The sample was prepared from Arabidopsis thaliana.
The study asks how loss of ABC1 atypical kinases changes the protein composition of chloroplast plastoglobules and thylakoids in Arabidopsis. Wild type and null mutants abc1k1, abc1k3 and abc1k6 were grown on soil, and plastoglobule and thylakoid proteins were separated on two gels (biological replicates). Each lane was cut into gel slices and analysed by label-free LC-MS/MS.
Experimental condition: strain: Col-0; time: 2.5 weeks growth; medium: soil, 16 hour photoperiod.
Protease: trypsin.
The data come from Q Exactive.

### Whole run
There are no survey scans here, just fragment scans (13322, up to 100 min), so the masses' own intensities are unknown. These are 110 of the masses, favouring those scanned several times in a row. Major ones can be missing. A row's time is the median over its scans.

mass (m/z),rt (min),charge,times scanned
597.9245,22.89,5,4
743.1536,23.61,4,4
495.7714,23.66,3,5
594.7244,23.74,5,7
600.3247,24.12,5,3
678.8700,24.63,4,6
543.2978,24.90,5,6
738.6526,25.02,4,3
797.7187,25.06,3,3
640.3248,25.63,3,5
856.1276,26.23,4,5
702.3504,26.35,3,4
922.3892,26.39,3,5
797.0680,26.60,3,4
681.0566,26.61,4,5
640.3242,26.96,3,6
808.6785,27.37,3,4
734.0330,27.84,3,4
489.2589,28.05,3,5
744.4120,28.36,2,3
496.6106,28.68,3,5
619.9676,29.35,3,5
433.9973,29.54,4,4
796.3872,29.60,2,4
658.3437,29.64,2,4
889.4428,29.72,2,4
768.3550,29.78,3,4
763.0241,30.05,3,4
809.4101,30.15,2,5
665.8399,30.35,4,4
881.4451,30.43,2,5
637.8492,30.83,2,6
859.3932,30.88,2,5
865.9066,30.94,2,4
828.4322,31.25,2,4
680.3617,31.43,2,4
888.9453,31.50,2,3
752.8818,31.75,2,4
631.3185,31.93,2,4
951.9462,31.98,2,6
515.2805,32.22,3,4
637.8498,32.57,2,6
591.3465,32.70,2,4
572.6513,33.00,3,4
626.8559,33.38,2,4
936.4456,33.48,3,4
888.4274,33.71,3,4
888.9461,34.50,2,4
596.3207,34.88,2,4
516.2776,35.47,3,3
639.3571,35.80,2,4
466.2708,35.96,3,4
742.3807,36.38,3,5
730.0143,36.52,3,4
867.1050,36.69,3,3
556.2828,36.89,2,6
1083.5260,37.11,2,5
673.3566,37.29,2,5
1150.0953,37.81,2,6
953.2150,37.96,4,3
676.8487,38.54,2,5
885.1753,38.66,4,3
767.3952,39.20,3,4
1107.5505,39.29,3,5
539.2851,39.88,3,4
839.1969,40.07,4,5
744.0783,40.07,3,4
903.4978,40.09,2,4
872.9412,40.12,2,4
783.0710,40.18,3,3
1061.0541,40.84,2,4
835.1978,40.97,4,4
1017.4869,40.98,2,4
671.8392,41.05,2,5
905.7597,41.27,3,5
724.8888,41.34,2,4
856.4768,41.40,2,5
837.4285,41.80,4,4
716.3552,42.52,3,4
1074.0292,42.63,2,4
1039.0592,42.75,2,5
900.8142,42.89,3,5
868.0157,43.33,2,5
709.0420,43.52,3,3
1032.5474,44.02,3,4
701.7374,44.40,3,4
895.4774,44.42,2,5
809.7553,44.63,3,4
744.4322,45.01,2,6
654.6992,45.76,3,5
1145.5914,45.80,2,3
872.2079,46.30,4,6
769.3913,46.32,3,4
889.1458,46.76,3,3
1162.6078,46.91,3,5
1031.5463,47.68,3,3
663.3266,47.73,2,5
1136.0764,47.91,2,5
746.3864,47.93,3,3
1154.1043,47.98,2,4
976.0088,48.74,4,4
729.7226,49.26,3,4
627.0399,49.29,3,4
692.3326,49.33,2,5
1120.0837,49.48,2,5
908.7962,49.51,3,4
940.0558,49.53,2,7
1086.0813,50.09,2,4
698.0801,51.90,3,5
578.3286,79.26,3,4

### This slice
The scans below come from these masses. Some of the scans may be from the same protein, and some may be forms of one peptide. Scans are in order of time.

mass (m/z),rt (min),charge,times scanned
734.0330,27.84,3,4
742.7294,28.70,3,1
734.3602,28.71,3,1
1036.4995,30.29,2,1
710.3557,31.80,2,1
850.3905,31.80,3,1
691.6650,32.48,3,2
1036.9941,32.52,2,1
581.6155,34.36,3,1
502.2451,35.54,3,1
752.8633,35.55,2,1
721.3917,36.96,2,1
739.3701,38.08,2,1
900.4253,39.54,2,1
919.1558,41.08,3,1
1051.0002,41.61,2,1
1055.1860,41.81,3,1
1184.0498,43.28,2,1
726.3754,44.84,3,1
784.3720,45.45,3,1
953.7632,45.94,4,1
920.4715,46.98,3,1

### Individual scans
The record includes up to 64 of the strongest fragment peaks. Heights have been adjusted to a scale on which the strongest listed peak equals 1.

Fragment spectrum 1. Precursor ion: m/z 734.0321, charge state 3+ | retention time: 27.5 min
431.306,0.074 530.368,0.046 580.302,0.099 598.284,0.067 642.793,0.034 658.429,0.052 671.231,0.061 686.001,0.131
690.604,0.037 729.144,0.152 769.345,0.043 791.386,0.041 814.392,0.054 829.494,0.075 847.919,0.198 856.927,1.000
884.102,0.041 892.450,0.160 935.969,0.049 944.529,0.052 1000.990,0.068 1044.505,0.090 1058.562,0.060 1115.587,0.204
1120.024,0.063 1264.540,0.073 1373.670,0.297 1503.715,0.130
Assignment: LSESAPLEEEGNDGNGAVVGKK [strong]
Peak identities: 431.306 [y_4]; 530.368 [y_5]; 658.429 [y_7]; 829.494 [y_9]; 847.919 [y_17-H2O++]; 856.927 [y_17++]; 892.450 [y_18++]; 935.969 [y_19++]; 944.529 [y_10]; 1058.562 [y_11]; 1115.587 [y_12]; 1373.670 [y_14]

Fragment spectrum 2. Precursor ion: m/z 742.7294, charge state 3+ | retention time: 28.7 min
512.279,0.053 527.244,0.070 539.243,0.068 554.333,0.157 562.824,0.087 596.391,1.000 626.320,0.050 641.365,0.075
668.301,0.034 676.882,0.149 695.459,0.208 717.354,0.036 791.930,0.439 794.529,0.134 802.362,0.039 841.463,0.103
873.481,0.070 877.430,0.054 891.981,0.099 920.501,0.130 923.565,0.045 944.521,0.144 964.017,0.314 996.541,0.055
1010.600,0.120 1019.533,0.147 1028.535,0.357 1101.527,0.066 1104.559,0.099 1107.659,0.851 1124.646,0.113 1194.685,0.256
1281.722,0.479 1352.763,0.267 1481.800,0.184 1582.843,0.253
Assignment: AVESGTVTEASSPSEVVPPVKR [very strong]
Peak identities: 527.244 [b_6-H2O]; 554.333 [y_10++]; 596.391 [y_5]; 626.320 [b_7-H2O]; 641.365 [y_12++]; 676.882 [y_13++]; 695.459 [y_6]; 791.930 [y_15++]; 794.529 [y_7]; 841.463 [y_16++]; 891.981 [y_17++]; 920.501 [y_18++]; 923.565 [y_8]; 964.017 [y_19++]; 1010.600 [y_9]; 1019.533 [y_20-H2O++]; 1028.535 [y_20++]; 1107.659 [y_10]; 1194.685 [y_11]; 1281.722 [y_12]; 1352.763 [y_13]; 1481.800 [y_14]; 1582.843 [y_15]

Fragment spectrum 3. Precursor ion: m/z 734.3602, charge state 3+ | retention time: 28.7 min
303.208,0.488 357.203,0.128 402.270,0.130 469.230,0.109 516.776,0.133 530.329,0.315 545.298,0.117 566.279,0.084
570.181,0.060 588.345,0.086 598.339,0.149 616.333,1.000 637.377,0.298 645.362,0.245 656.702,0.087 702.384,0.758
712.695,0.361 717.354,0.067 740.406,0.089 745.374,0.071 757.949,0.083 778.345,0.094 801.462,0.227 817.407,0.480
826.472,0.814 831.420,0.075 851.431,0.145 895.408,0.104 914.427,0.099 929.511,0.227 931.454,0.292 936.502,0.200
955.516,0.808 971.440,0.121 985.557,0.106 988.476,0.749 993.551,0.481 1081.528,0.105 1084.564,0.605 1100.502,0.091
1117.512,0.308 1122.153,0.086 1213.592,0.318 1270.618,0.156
Assignment: KLSESAPLEEEGNDGN[Deamidated]GAVVGK [very strong]
Peak identities: 303.208 [y_3]; 357.203 [b_7++]; 402.270 [y_4]; 469.230 [int(PLEE)]; 530.329 [y_6]; 545.298 [b_5]; 616.333 [b_6]; 645.362 [y_7]; 702.384 [y_8]; 817.407 [y_9]; 826.472 [b_8]; 914.427 [y_10-NH3]; 931.454 [y_10]; 955.516 [b_9]; 971.440 [y_11-NH3]; 988.476 [y_11]; 1084.564 [b_10]; 1100.502 [y_12-NH3]; 1117.512 [y_12]; 1213.592 [b_11]; 1270.618 [b_12]

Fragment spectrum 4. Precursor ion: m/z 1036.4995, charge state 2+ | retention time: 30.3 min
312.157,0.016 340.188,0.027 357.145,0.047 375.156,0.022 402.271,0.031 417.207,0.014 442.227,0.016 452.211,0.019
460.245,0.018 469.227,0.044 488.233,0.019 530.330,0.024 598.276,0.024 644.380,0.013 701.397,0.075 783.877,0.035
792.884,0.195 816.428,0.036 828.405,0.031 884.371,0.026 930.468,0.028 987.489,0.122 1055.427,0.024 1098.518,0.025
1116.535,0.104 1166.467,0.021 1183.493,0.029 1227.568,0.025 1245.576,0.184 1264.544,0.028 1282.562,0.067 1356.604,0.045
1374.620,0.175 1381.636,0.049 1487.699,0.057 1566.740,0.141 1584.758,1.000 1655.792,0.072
Relative to scan 1, this peptide measures about 128.09 Da lighter. Shifted by that mass: scan 1's y_5 to 402.271 (y_4 here), y_7 to 530.330 (y_6 here), y_9 to 701.397 (y_8 here), y_10 to 816.428 (y_9 here), y_11 to 930.468 (y_10 here).
Assignment: LSESAPLEEEGNDGNGAVVGK [very strong]
Peak identities: 312.157 [b_3-H2O]; 340.188 [int(PLE)]; 375.156 [int(SESA)]; 402.271 [y_4]; 460.245 [a_5]; 488.233 [b_5]; 530.330 [y_6]; 598.276 [int(PLEEE)]; 644.380 [y_7]; 701.397 [y_8]; 783.877 [y_16-H2O++]; 792.884 [y_16++]; 816.428 [y_9]; 828.405 [y_17++]; 930.468 [y_10]; 987.489 [y_11]; 1098.518 [y_12-H2O]; 1116.535 [y_12]; 1227.568 [y_13-H2O]; 1245.576 [y_13]; 1356.604 [y_14-H2O]; 1374.620 [y_14]; 1487.699 [y_15]; 1566.740 [y_16-H2O]; 1584.758 [y_16]; 1655.792 [y_17]

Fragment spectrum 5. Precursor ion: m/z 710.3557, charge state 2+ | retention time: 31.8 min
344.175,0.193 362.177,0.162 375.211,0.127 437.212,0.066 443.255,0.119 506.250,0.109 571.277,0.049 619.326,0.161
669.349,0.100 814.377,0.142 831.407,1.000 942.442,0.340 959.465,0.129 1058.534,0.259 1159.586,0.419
Assignment: M[Oxidation]LTVQPDLMNNK [strong]
Peak identities: 362.177 [b_3]; 619.326 [y_5]; 814.377 [y_7-NH3]; 831.407 [y_7]; 942.442 [y_8-NH3]; 959.465 [y_8]; 1058.534 [y_9]; 1159.586 [y_10]

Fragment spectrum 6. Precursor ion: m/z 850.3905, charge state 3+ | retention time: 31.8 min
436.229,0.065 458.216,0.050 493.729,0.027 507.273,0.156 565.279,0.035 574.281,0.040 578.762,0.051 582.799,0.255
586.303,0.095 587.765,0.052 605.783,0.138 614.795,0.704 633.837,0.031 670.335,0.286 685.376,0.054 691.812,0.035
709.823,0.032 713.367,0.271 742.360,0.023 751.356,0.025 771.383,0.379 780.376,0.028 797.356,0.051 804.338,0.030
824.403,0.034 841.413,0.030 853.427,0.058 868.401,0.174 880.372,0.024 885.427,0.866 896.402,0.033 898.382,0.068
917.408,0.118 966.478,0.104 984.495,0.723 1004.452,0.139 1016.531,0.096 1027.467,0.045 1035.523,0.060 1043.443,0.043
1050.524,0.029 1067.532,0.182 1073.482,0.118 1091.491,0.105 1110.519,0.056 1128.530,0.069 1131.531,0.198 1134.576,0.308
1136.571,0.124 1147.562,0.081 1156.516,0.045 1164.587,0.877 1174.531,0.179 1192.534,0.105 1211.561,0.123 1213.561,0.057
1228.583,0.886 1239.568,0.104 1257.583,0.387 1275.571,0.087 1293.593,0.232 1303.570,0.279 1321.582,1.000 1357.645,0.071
Assignment: IYEAHVGM[Oxidation]SSTEPM[Oxidation]VNTYANFR [very strong]
Peak identities: 436.229 [y_3]; 493.729 [b_9-H2O++]; 507.273 [y_4]; 582.799 [y_10-CH4SO++]; 587.765 [b_11-H2O++]; 605.783 [y_10-H2O++]; 614.795 [y_10++]; 670.335 [y_5]; 709.823 [b_13++]; 713.367 [b_6]; 771.383 [y_6]; 853.427 [b_8-CH4SO]; 868.401 [y_7-NH3]; 885.427 [y_7]; 966.478 [y_8-H2O]; 984.495 [y_8]; 1004.452 [b_9]; 1067.532 [y_9-CH4SO]; 1073.482 [b_10-H2O]; 1091.491 [b_10]; 1131.531 [y_9]; 1164.587 [y_10-CH4SO]; 1174.531 [b_11-H2O]; 1192.534 [b_11]; 1211.561 [y_10-NH3]; 1228.583 [y_10]; 1257.583 [b_12-CH4SO]; 1293.593 [a_12]; 1303.570 [b_12-H2O]; 1321.582 [b_12]; 1357.645 [y_11]

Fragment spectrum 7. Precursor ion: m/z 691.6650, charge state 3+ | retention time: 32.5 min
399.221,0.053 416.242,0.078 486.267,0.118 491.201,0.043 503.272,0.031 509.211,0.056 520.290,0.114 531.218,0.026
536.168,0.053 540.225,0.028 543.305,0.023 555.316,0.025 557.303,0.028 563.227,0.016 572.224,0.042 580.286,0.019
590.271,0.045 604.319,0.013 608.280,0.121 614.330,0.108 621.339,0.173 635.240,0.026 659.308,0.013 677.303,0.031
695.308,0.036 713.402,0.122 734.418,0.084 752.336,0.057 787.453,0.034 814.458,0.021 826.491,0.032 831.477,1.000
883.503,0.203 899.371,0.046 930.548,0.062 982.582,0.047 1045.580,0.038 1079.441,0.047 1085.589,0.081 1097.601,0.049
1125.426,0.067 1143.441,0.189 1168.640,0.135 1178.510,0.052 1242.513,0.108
Assignment: EHNGAVSGM[Oxidation]EDVPITPFTR [very strong]
Peak identities: 416.242 [y_7++]; 491.201 [b_5-H2O]; 509.211 [b_5]; 520.290 [y_4]; 563.227 [b_11-H2O++]; 572.224 [b_11++]; 580.286 [a_6]; 590.271 [b_6-H2O]; 604.319 [y_5-NH3]; 608.280 [b_6]; 621.339 [y_5]; 677.303 [b_7-H2O]; 695.308 [b_7]; 734.418 [y_6]; 752.336 [b_8]; 814.458 [y_7-NH3]; 831.477 [y_7]; 899.371 [b_9]; 930.548 [y_8]; 1045.580 [y_9]; 1079.441 [b_11-CH4SO]; 1125.426 [b_11-H2O]; 1143.441 [b_11]; 1178.510 [b_12-CH4SO]; 1242.513 [b_12]

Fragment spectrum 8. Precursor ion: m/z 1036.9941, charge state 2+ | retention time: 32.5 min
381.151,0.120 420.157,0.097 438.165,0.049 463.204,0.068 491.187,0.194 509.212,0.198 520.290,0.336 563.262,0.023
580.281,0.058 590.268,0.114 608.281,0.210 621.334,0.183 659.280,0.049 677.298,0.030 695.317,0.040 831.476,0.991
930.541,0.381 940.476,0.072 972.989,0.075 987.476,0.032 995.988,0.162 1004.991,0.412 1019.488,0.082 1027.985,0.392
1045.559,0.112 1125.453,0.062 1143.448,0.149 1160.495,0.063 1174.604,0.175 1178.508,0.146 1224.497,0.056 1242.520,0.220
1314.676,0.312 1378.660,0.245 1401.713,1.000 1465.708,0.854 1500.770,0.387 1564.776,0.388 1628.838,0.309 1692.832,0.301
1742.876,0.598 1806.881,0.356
The same neutral mass as scan 7, in a different charge state and at about the same time. The peaks in common include that scan's b_7, b_11, b_12, y_4, y_5, y_7, y_8 and y_9.
Assignment: EHNGAVSGM[Oxidation]EDVPITPFTR [very strong]
Peak identities: 381.151 [b_3]; 420.157 [b_4-H2O]; 438.165 [b_4]; 509.212 [b_5]; 520.290 [y_4]; 590.268 [b_6-H2O]; 608.281 [b_6]; 621.334 [y_5]; 677.298 [b_7-H2O]; 695.317 [b_7]; 831.476 [y_7]; 930.541 [y_8]; 1004.991 [p-CH4SO++]; 1027.985 [p-H2O++]; 1045.559 [y_9]; 1143.448 [b_11]; 1174.604 [y_10]; 1178.508 [b_12-CH4SO]; 1224.497 [b_12-H2O]; 1242.520 [b_12]; 1314.676 [y_12-CH4SO]; 1378.660 [y_12]; 1401.713 [y_13-CH4SO]; 1465.708 [y_13]; 1500.770 [y_14-CH4SO]; 1564.776 [y_14]; 1628.838 [y_16-CH4SO]; 1692.832 [y_16]; 1742.876 [y_17-CH4SO]; 1806.881 [y_17]

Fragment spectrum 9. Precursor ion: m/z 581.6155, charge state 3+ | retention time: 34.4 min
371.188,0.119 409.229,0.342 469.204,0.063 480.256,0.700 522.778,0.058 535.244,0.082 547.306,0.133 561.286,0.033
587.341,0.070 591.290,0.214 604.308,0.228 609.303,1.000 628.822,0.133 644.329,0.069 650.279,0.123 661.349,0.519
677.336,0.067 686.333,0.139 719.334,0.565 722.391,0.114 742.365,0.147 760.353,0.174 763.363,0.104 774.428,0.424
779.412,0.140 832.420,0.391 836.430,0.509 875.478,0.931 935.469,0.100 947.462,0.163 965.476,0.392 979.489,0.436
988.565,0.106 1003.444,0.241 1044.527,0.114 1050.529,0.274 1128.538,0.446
Assignment: EEIDKYEGGLEAFSR [very strong]
Peak identities: 469.204 [b_4-H2O]; 480.256 [y_4]; 591.290 [y_5-H2O]; 609.303 [y_5]; 628.822 [y_11++]; 677.336 [y_12-H2O++]; 686.333 [y_12++]; 722.391 [y_6]; 760.353 [b_6-H2O]; 779.412 [y_7]; 836.430 [y_8]; 947.462 [y_9-H2O]; 965.476 [y_9]; 1003.444 [b_9-H2O]; 1128.538 [y_10]

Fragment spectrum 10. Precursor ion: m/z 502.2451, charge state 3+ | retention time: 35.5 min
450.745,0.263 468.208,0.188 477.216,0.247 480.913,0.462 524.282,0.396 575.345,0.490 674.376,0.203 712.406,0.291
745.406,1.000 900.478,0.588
Assignment: M[Oxidation]FYFSTHSLLDK [strong]
Peak identities: 450.745 [y_8++]; 480.913 [p-CH4SO+++]; 524.282 [y_9++]; 575.345 [y_5]; 712.406 [y_6]; 900.478 [y_8]

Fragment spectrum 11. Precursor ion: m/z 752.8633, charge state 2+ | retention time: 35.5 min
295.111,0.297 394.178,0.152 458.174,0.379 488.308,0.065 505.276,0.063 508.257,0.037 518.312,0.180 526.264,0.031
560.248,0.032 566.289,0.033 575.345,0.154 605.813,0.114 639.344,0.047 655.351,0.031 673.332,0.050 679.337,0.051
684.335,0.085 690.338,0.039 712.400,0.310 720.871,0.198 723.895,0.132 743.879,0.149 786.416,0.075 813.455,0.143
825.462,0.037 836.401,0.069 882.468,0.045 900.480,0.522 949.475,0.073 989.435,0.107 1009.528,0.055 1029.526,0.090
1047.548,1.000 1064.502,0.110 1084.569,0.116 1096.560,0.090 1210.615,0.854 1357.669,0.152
The same neutral mass as scan 10, at another charge and at about the same time. Recurring here: that scan's y_5, y_6 and y_8.
Assignment: M[Oxidation]FYFSTHSLLDK [very strong]
Peak identities: 295.111 [b_2]; 394.178 [b_3-CH4SO]; 458.174 [b_3]; 488.308 [y_4]; 575.345 [y_5]; 605.813 [y_10++]; 679.337 [y_11++]; 712.400 [y_6]; 813.455 [y_7]; 882.468 [y_8-H2O]; 900.480 [y_8]; 1029.526 [y_9-H2O]; 1047.548 [y_9]; 1210.615 [y_10]; 1357.669 [y_11]

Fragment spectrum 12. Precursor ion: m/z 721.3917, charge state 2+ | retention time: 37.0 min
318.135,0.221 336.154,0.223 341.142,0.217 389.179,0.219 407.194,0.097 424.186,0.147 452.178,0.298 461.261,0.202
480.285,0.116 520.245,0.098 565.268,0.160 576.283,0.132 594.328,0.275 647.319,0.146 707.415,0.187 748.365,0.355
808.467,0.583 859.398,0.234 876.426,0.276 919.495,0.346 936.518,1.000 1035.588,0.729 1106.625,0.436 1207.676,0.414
Assignment: YATAVQTINSFVK [very strong]
Peak identities: 336.154 [b_3]; 389.179 [b_4-H2O]; 407.194 [b_4]; 480.285 [y_4]; 594.328 [y_5]; 707.415 [y_6]; 808.467 [y_7]; 919.495 [y_8-NH3]; 936.518 [y_8]; 1035.588 [y_9]; 1106.625 [y_10]; 1207.676 [y_11]

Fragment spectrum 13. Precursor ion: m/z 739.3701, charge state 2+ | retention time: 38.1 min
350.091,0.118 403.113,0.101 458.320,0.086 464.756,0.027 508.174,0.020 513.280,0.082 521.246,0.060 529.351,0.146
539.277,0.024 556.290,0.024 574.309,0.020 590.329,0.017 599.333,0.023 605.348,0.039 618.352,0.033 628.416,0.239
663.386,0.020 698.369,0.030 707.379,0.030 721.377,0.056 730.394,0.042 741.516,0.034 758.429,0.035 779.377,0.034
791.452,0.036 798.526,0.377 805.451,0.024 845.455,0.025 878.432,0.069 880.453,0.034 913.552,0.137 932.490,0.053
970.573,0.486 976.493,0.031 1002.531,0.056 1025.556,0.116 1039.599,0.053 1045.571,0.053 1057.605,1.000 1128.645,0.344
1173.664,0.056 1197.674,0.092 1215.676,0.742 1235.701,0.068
Assignment: DM[Oxidation]SASGDGIVAGLIR [very strong]
Peak identities: 508.174 [b_5]; 529.351 [y_5]; 599.333 [y_13-H2O++]; 628.416 [y_6]; 707.379 [p-CH4SO++]; 798.526 [y_8]; 913.552 [y_9]; 970.573 [y_10]; 1039.599 [y_11-H2O]; 1057.605 [y_11]; 1128.645 [y_12]; 1197.674 [y_13-H2O]; 1215.676 [y_13]

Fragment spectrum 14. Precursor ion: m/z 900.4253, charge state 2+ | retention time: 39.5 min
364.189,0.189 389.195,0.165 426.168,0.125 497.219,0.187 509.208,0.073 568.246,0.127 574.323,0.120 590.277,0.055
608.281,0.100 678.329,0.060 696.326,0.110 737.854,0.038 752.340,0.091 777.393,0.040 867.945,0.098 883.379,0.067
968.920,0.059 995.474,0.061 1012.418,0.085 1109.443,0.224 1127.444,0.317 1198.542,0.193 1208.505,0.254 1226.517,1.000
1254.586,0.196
Against scan 7, this peptide measures about 273.14 Da lighter. Recurring here: that scan's b_5, b_6 and b_8.
Assignment: EHNGAVSGMEDVPITPF [very strong]
Peak identities: 364.189 [y_3]; 509.208 [b_5]; 574.323 [y_5]; 590.277 [b_6-H2O]; 608.281 [b_6]; 752.340 [b_8]; 883.379 [b_9]; 1012.418 [b_10]; 1109.443 [b_11-H2O]; 1127.444 [b_11]; 1208.505 [b_12-H2O]; 1226.517 [b_12]

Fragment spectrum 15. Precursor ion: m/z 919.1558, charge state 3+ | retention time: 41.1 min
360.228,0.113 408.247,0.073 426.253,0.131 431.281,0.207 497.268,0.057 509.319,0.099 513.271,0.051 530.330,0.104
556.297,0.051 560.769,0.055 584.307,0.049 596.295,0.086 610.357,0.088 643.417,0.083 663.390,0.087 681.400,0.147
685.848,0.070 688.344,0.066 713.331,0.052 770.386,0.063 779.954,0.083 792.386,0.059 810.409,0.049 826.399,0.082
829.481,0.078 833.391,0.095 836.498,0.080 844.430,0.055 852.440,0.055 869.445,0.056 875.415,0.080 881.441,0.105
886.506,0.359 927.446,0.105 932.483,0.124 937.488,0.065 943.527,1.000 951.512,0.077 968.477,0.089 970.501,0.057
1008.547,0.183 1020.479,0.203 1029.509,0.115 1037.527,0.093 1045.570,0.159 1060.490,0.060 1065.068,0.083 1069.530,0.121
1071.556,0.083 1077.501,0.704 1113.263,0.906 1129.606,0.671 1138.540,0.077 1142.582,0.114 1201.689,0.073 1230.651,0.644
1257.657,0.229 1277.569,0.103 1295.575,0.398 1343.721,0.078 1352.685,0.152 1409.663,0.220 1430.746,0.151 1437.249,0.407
Assignment: KVPSTPM[Dioxidation]ARAYGFFNLGAALAWGAVK [very weak]
Peak identities: 408.247 [y_8++]; 610.357 [b_6]; 826.399 [b_8-H2O]; 844.430 [b_8]; 886.506 [y_9]; 943.527 [y_10]; 1071.556 [b_10]

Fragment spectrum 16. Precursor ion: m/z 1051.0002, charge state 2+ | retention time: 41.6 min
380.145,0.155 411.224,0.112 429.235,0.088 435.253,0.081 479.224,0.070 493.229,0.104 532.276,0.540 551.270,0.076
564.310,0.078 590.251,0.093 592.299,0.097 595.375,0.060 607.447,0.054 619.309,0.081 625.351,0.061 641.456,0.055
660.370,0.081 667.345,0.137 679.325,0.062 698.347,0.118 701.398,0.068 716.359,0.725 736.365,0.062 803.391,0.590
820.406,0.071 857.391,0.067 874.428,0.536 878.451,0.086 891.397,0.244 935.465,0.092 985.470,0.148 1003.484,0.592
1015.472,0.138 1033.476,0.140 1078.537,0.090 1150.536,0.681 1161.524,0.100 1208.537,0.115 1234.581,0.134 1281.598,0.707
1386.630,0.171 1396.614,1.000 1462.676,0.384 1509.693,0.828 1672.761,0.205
Assignment: VLSEYLDMFEASPSPNSSK [very strong]
Peak identities: 380.145 [int(SEY)]; 411.224 [b_4-H2O]; 429.235 [b_4]; 493.229 [y_10-H2O++]; 532.276 [y_5]; 592.299 [b_5]; 619.309 [y_6]; 698.347 [y_7-H2O]; 716.359 [y_7]; 803.391 [y_8]; 820.406 [b_7]; 857.391 [y_9-NH3]; 874.428 [y_9]; 985.470 [y_10-H2O]; 1003.484 [y_10]; 1150.536 [y_11]; 1281.598 [y_12]; 1396.614 [y_13]; 1509.693 [y_14]; 1672.761 [y_15]

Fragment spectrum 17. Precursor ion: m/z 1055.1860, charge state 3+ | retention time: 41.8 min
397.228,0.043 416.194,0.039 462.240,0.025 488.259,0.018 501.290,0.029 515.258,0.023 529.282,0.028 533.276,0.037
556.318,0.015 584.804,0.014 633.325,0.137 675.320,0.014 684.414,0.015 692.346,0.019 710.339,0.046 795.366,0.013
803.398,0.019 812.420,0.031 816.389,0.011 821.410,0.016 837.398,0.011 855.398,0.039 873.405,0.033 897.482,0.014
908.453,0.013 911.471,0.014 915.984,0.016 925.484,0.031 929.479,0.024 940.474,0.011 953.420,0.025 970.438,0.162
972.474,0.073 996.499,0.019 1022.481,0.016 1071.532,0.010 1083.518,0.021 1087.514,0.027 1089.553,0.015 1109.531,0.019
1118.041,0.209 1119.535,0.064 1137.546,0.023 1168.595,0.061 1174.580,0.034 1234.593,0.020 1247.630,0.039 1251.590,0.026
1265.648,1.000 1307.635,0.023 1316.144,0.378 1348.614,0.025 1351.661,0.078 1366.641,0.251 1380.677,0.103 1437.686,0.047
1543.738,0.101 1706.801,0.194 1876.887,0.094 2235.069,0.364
Assignment: FSVQAPGEIPFNGIYYDPPEEEKYVFK [very strong]
Peak identities: 416.194 [int(PFNG)]; 462.240 [b_4]; 515.258 [b_5-H2O]; 529.282 [int(PFNGI)]; 533.276 [b_5]; 556.318 [y_4]; 584.804 [y_9++]; 633.325 [y_10++]; 684.414 [y_5]; 692.346 [int(PFNGIY)]; 710.339 [int(PPEEEK)]; 816.389 [b_8]; 911.471 [b_9-H2O]; 925.484 [y_7-NH3]; 929.479 [b_9]; 1071.532 [y_8]; 1109.531 [y_18-NH3++]; 1118.041 [y_18++]; 1168.595 [y_9]; 1174.580 [y_19++]; 1247.630 [y_10-H2O]; 1265.648 [y_10]; 1307.635 [y_22-NH3++]; 1316.144 [y_22++]; 1351.661 [y_23++]; 1380.677 [y_11]; 1543.738 [y_12]; 1706.801 [y_13]; 1876.887 [y_15]; 2235.069 [y_18]

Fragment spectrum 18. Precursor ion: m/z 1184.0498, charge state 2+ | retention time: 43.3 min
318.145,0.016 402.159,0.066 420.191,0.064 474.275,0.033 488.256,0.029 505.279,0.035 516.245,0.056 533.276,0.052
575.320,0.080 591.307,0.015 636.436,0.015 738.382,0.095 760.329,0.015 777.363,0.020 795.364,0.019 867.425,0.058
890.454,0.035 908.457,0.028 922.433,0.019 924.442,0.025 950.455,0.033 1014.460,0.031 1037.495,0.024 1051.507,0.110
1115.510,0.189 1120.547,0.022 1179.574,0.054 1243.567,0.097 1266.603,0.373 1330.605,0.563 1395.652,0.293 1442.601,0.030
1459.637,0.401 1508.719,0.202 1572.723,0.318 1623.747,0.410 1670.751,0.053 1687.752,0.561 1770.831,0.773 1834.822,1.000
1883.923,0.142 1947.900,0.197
Assignment: GFSQIFDLESQTM[Oxidation]EYTEAVR [very strong]
Peak identities: 420.191 [b_4]; 474.275 [y_4]; 505.279 [a_5]; 516.245 [b_5-NH3]; 533.276 [b_5]; 575.320 [y_5]; 738.382 [y_6]; 777.363 [b_7-H2O]; 795.364 [b_7]; 867.425 [y_7]; 890.454 [b_8-H2O]; 908.457 [b_8]; 1014.460 [y_8]; 1037.495 [b_9]; 1051.507 [y_9-CH4SO]; 1115.510 [y_9]; 1179.574 [y_10-CH4SO]; 1243.567 [y_10]; 1266.603 [y_11-CH4SO]; 1330.605 [y_11]; 1395.652 [y_12-CH4SO]; 1442.601 [y_12-NH3]; 1459.637 [y_12]; 1572.723 [y_13]; 1623.747 [y_14-CH4SO]; 1670.751 [y_14-NH3]; 1687.752 [y_14]; 1770.831 [y_15-CH4SO]; 1834.822 [y_15]; 1947.900 [y_16]

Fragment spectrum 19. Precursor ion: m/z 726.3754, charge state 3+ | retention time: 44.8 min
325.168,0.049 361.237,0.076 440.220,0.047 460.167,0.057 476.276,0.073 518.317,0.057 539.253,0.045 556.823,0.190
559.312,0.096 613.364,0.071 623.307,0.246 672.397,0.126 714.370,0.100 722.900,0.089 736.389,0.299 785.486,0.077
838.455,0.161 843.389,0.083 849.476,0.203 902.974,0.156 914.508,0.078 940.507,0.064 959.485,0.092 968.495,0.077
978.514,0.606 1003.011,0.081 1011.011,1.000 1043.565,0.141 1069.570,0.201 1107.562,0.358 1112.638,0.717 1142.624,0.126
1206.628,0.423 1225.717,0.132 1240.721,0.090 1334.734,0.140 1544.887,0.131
Assignment: GVSEENVQKVEELIM[Oxidation]DTLK [very strong]
Peak identities: 460.167 [int(SEEN)]; 476.276 [y_4]; 559.312 [y_5-CH4SO]; 623.307 [y_5]; 672.397 [y_6-CH4SO]; 722.900 [y_12-H2O++]; 736.389 [y_6]; 838.455 [y_14++]; 843.389 [b_8]; 849.476 [y_7]; 902.974 [y_15++]; 978.514 [y_8]; 1011.011 [y_17++]; 1043.565 [y_9-CH4SO]; 1107.562 [y_9]; 1206.628 [y_10]; 1334.734 [y_11]

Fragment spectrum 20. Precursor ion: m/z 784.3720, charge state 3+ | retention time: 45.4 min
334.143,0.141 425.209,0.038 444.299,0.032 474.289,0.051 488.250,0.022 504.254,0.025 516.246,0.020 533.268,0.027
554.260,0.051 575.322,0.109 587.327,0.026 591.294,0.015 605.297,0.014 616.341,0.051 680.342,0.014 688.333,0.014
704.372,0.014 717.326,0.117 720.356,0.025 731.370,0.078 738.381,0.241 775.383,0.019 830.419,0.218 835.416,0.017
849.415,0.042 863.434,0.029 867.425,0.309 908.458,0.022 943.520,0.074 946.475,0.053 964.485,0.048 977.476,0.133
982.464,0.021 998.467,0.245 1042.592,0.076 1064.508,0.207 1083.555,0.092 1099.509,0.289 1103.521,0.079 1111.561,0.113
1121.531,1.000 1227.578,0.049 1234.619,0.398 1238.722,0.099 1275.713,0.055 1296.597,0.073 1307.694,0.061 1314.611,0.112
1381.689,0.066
Relative to scan 18, the neutral mass is about 15.99 Da lighter. Shared peaks include that scan's b_5, b_8, y_5, y_6 and y_7. Shifted by that mass: scan 18's y_8 to 998.467, y_9 to 1099.509, y_10 to 1227.578, y_11 to 1314.611.
Assignment: GFSQIFDLESQTMEYTEAVR [very strong]
Peak identities: 425.209 [y_7-H2O++]; 516.246 [b_5-NH3]; 533.268 [b_5]; 575.322 [y_5]; 605.297 [y_10-H2O++]; 680.342 [b_6]; 738.381 [y_6]; 849.415 [y_7-H2O]; 867.425 [y_7]; 908.458 [b_8]; 998.467 [y_8]; 1099.509 [y_9]; 1227.578 [y_10]; 1296.597 [y_11-H2O]; 1314.611 [y_11]

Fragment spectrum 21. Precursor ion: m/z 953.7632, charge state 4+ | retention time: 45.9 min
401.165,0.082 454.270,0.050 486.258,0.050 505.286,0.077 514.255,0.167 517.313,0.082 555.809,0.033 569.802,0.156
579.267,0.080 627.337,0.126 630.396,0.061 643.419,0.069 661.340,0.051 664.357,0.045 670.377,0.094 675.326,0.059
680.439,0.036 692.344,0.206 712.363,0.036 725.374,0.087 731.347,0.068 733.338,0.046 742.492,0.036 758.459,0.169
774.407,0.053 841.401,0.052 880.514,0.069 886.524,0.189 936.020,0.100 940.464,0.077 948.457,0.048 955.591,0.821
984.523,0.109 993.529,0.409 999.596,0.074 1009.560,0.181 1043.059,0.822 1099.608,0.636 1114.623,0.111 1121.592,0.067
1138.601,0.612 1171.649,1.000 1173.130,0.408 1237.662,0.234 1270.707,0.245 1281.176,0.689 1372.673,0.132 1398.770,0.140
Assignment: VVVKDEPLEEISEFLVDNDDVLDKESIVSALKPK [strong]
Peak identities: 486.258 [int(LDKE)]; 505.286 [b_9++]; 569.802 [b_10++]; 643.419 [y_6]; 661.340 [b_12-NH3++]; 670.377 [b_6]; 725.374 [b_13-H2O++]; 742.492 [y_7]; 880.514 [b_8]; 936.020 [y_17++]; 984.523 [y_18-H2O++]; 993.529 [y_18++]; 1009.560 [b_9]; 1043.059 [y_19++]; 1099.608 [y_20++]; 1121.592 [b_10-NH3]; 1138.601 [b_10]; 1173.130 [y_21++]; 1237.662 [y_22++]; 1281.176 [y_23++]
Probably co-isolated: AAEEIIFGDSEVTTGAVGDLQQITGLAR [z=3] - 401.165 [b_4]; 514.255 [b_5]; 517.313 [y_5]; 627.337 [b_6]; 630.396 [y_6]; 758.459 [y_7]; 774.407 [b_7]; 999.596 [y_9]; 1114.623 [y_10]; 1171.649 [y_11]; 1398.770 [y_14]

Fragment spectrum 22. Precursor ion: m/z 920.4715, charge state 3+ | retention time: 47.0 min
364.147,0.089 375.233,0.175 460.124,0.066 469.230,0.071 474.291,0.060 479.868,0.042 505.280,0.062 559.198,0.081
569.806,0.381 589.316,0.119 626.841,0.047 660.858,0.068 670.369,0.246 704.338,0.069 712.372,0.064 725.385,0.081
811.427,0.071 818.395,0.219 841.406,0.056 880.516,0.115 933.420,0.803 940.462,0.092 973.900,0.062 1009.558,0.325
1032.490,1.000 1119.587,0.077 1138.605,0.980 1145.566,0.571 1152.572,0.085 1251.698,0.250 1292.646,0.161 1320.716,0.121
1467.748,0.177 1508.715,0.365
Relative to scan 21, the neutral mass is about 1052.63 Da lighter. Shared peaks include scan 21's b_6, b_8, b_9, b_9++, b_10 and b_10++.
Assignment: VVVKDEPLEEISEFLVDNDDVLDK [very strong]
Peak identities: 469.230 [int(EPLE)]; 474.291 [y_4]; 505.280 [b_9++]; 569.806 [b_10++]; 589.316 [y_5]; 660.858 [b_12-H2O++]; 670.369 [b_6]; 704.338 [y_6]; 725.385 [b_13-H2O++]; 818.395 [y_7]; 880.516 [b_8]; 933.420 [y_8]; 940.462 [y_16++]; 1009.558 [b_9]; 1032.490 [y_9]; 1138.605 [b_10]; 1145.566 [y_10]; 1251.698 [b_11]; 1292.646 [y_11]; 1320.716 [b_12-H2O]; 1467.748 [b_13]; 1508.715 [y_13]

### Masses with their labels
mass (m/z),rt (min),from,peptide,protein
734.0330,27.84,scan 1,LSESAPLEEEGNDGNGAVVGKK,FLN2
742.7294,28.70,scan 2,AVESGTVTEASSPSEVVPPVKR,ABC1
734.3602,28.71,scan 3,KLSESAPLEEEGNDGN[Deamidated]GAVVGK,FLN2
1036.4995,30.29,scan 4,LSESAPLEEEGNDGNGAVVGK,FLN2
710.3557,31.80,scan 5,M[Oxidation]LTVQPDLMNNK,FLN2
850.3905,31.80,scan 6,IYEAHVGM[Oxidation]SSTEPM[Oxidation]VNTYANFR,SBE2.2
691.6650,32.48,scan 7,EHNGAVSGM[Oxidation]EDVPITPFTR,FLN2
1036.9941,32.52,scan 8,EHNGAVSGM[Oxidation]EDVPITPFTR,FLN2
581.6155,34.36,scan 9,EEIDKYEGGLEAFSR,SBE2.2
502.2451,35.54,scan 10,M[Oxidation]FYFSTHSLLDK,FLN2
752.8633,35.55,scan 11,M[Oxidation]FYFSTHSLLDK,FLN2
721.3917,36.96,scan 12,YATAVQTINSFVK,ndhA
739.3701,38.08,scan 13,DM[Oxidation]SASGDGIVAGLIR,FLN2
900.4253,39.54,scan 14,EHNGAVSGMEDVPITPF,FLN2
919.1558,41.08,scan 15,KVPSTPM[Dioxidation]ARAYGFFNLGAALAWGAVK (only a guess),"ABC1, if the peptide is right"
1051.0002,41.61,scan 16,VLSEYLDMFEASPSPNSSK,PREP1
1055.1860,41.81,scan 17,FSVQAPGEIPFNGIYYDPPEEEKYVFK,SBE2.2
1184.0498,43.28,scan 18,GFSQIFDLESQTM[Oxidation]EYTEAVR,SBE2.2
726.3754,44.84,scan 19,GVSEENVQKVEELIM[Oxidation]DTLK,PREP1
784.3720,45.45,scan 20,GFSQIFDLESQTMEYTEAVR,SBE2.2
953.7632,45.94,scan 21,VVVKDEPLEEISEFLVDNDDVLDKESIVSALKPK,FLN2
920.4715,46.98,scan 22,VVVKDEPLEEISEFLVDNDDVLDK,FLN2

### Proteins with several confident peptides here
- Scans 1, 3, 4, 5, 7, 8, 10, 11, 13, 14, 21 and 22: 10 peptides of Fructokinase-like 2, chloroplastic (FLN2, F4I0K2). These scans cover residues 50-72, 85-118, 346-357 and 471-516 of its 614 residues.
- Scans 6, 9, 17, 18 and 20: 4 peptides of 1,4-alpha-glucan-branching enzyme 2-2, chloroplastic/amyloplastic (SBE2.2, Q9LZS3). These scans cover residues 78-97, 151-165, 255-281 and 293-314 of its 805 residues.
- Scans 16 and 19: 2 peptides of Presequence protease 1, chloroplastic/mitochondrial (PREP1, Q9LJL3). These scans cover residues 336-354 and 452-470 of its 1080 residues.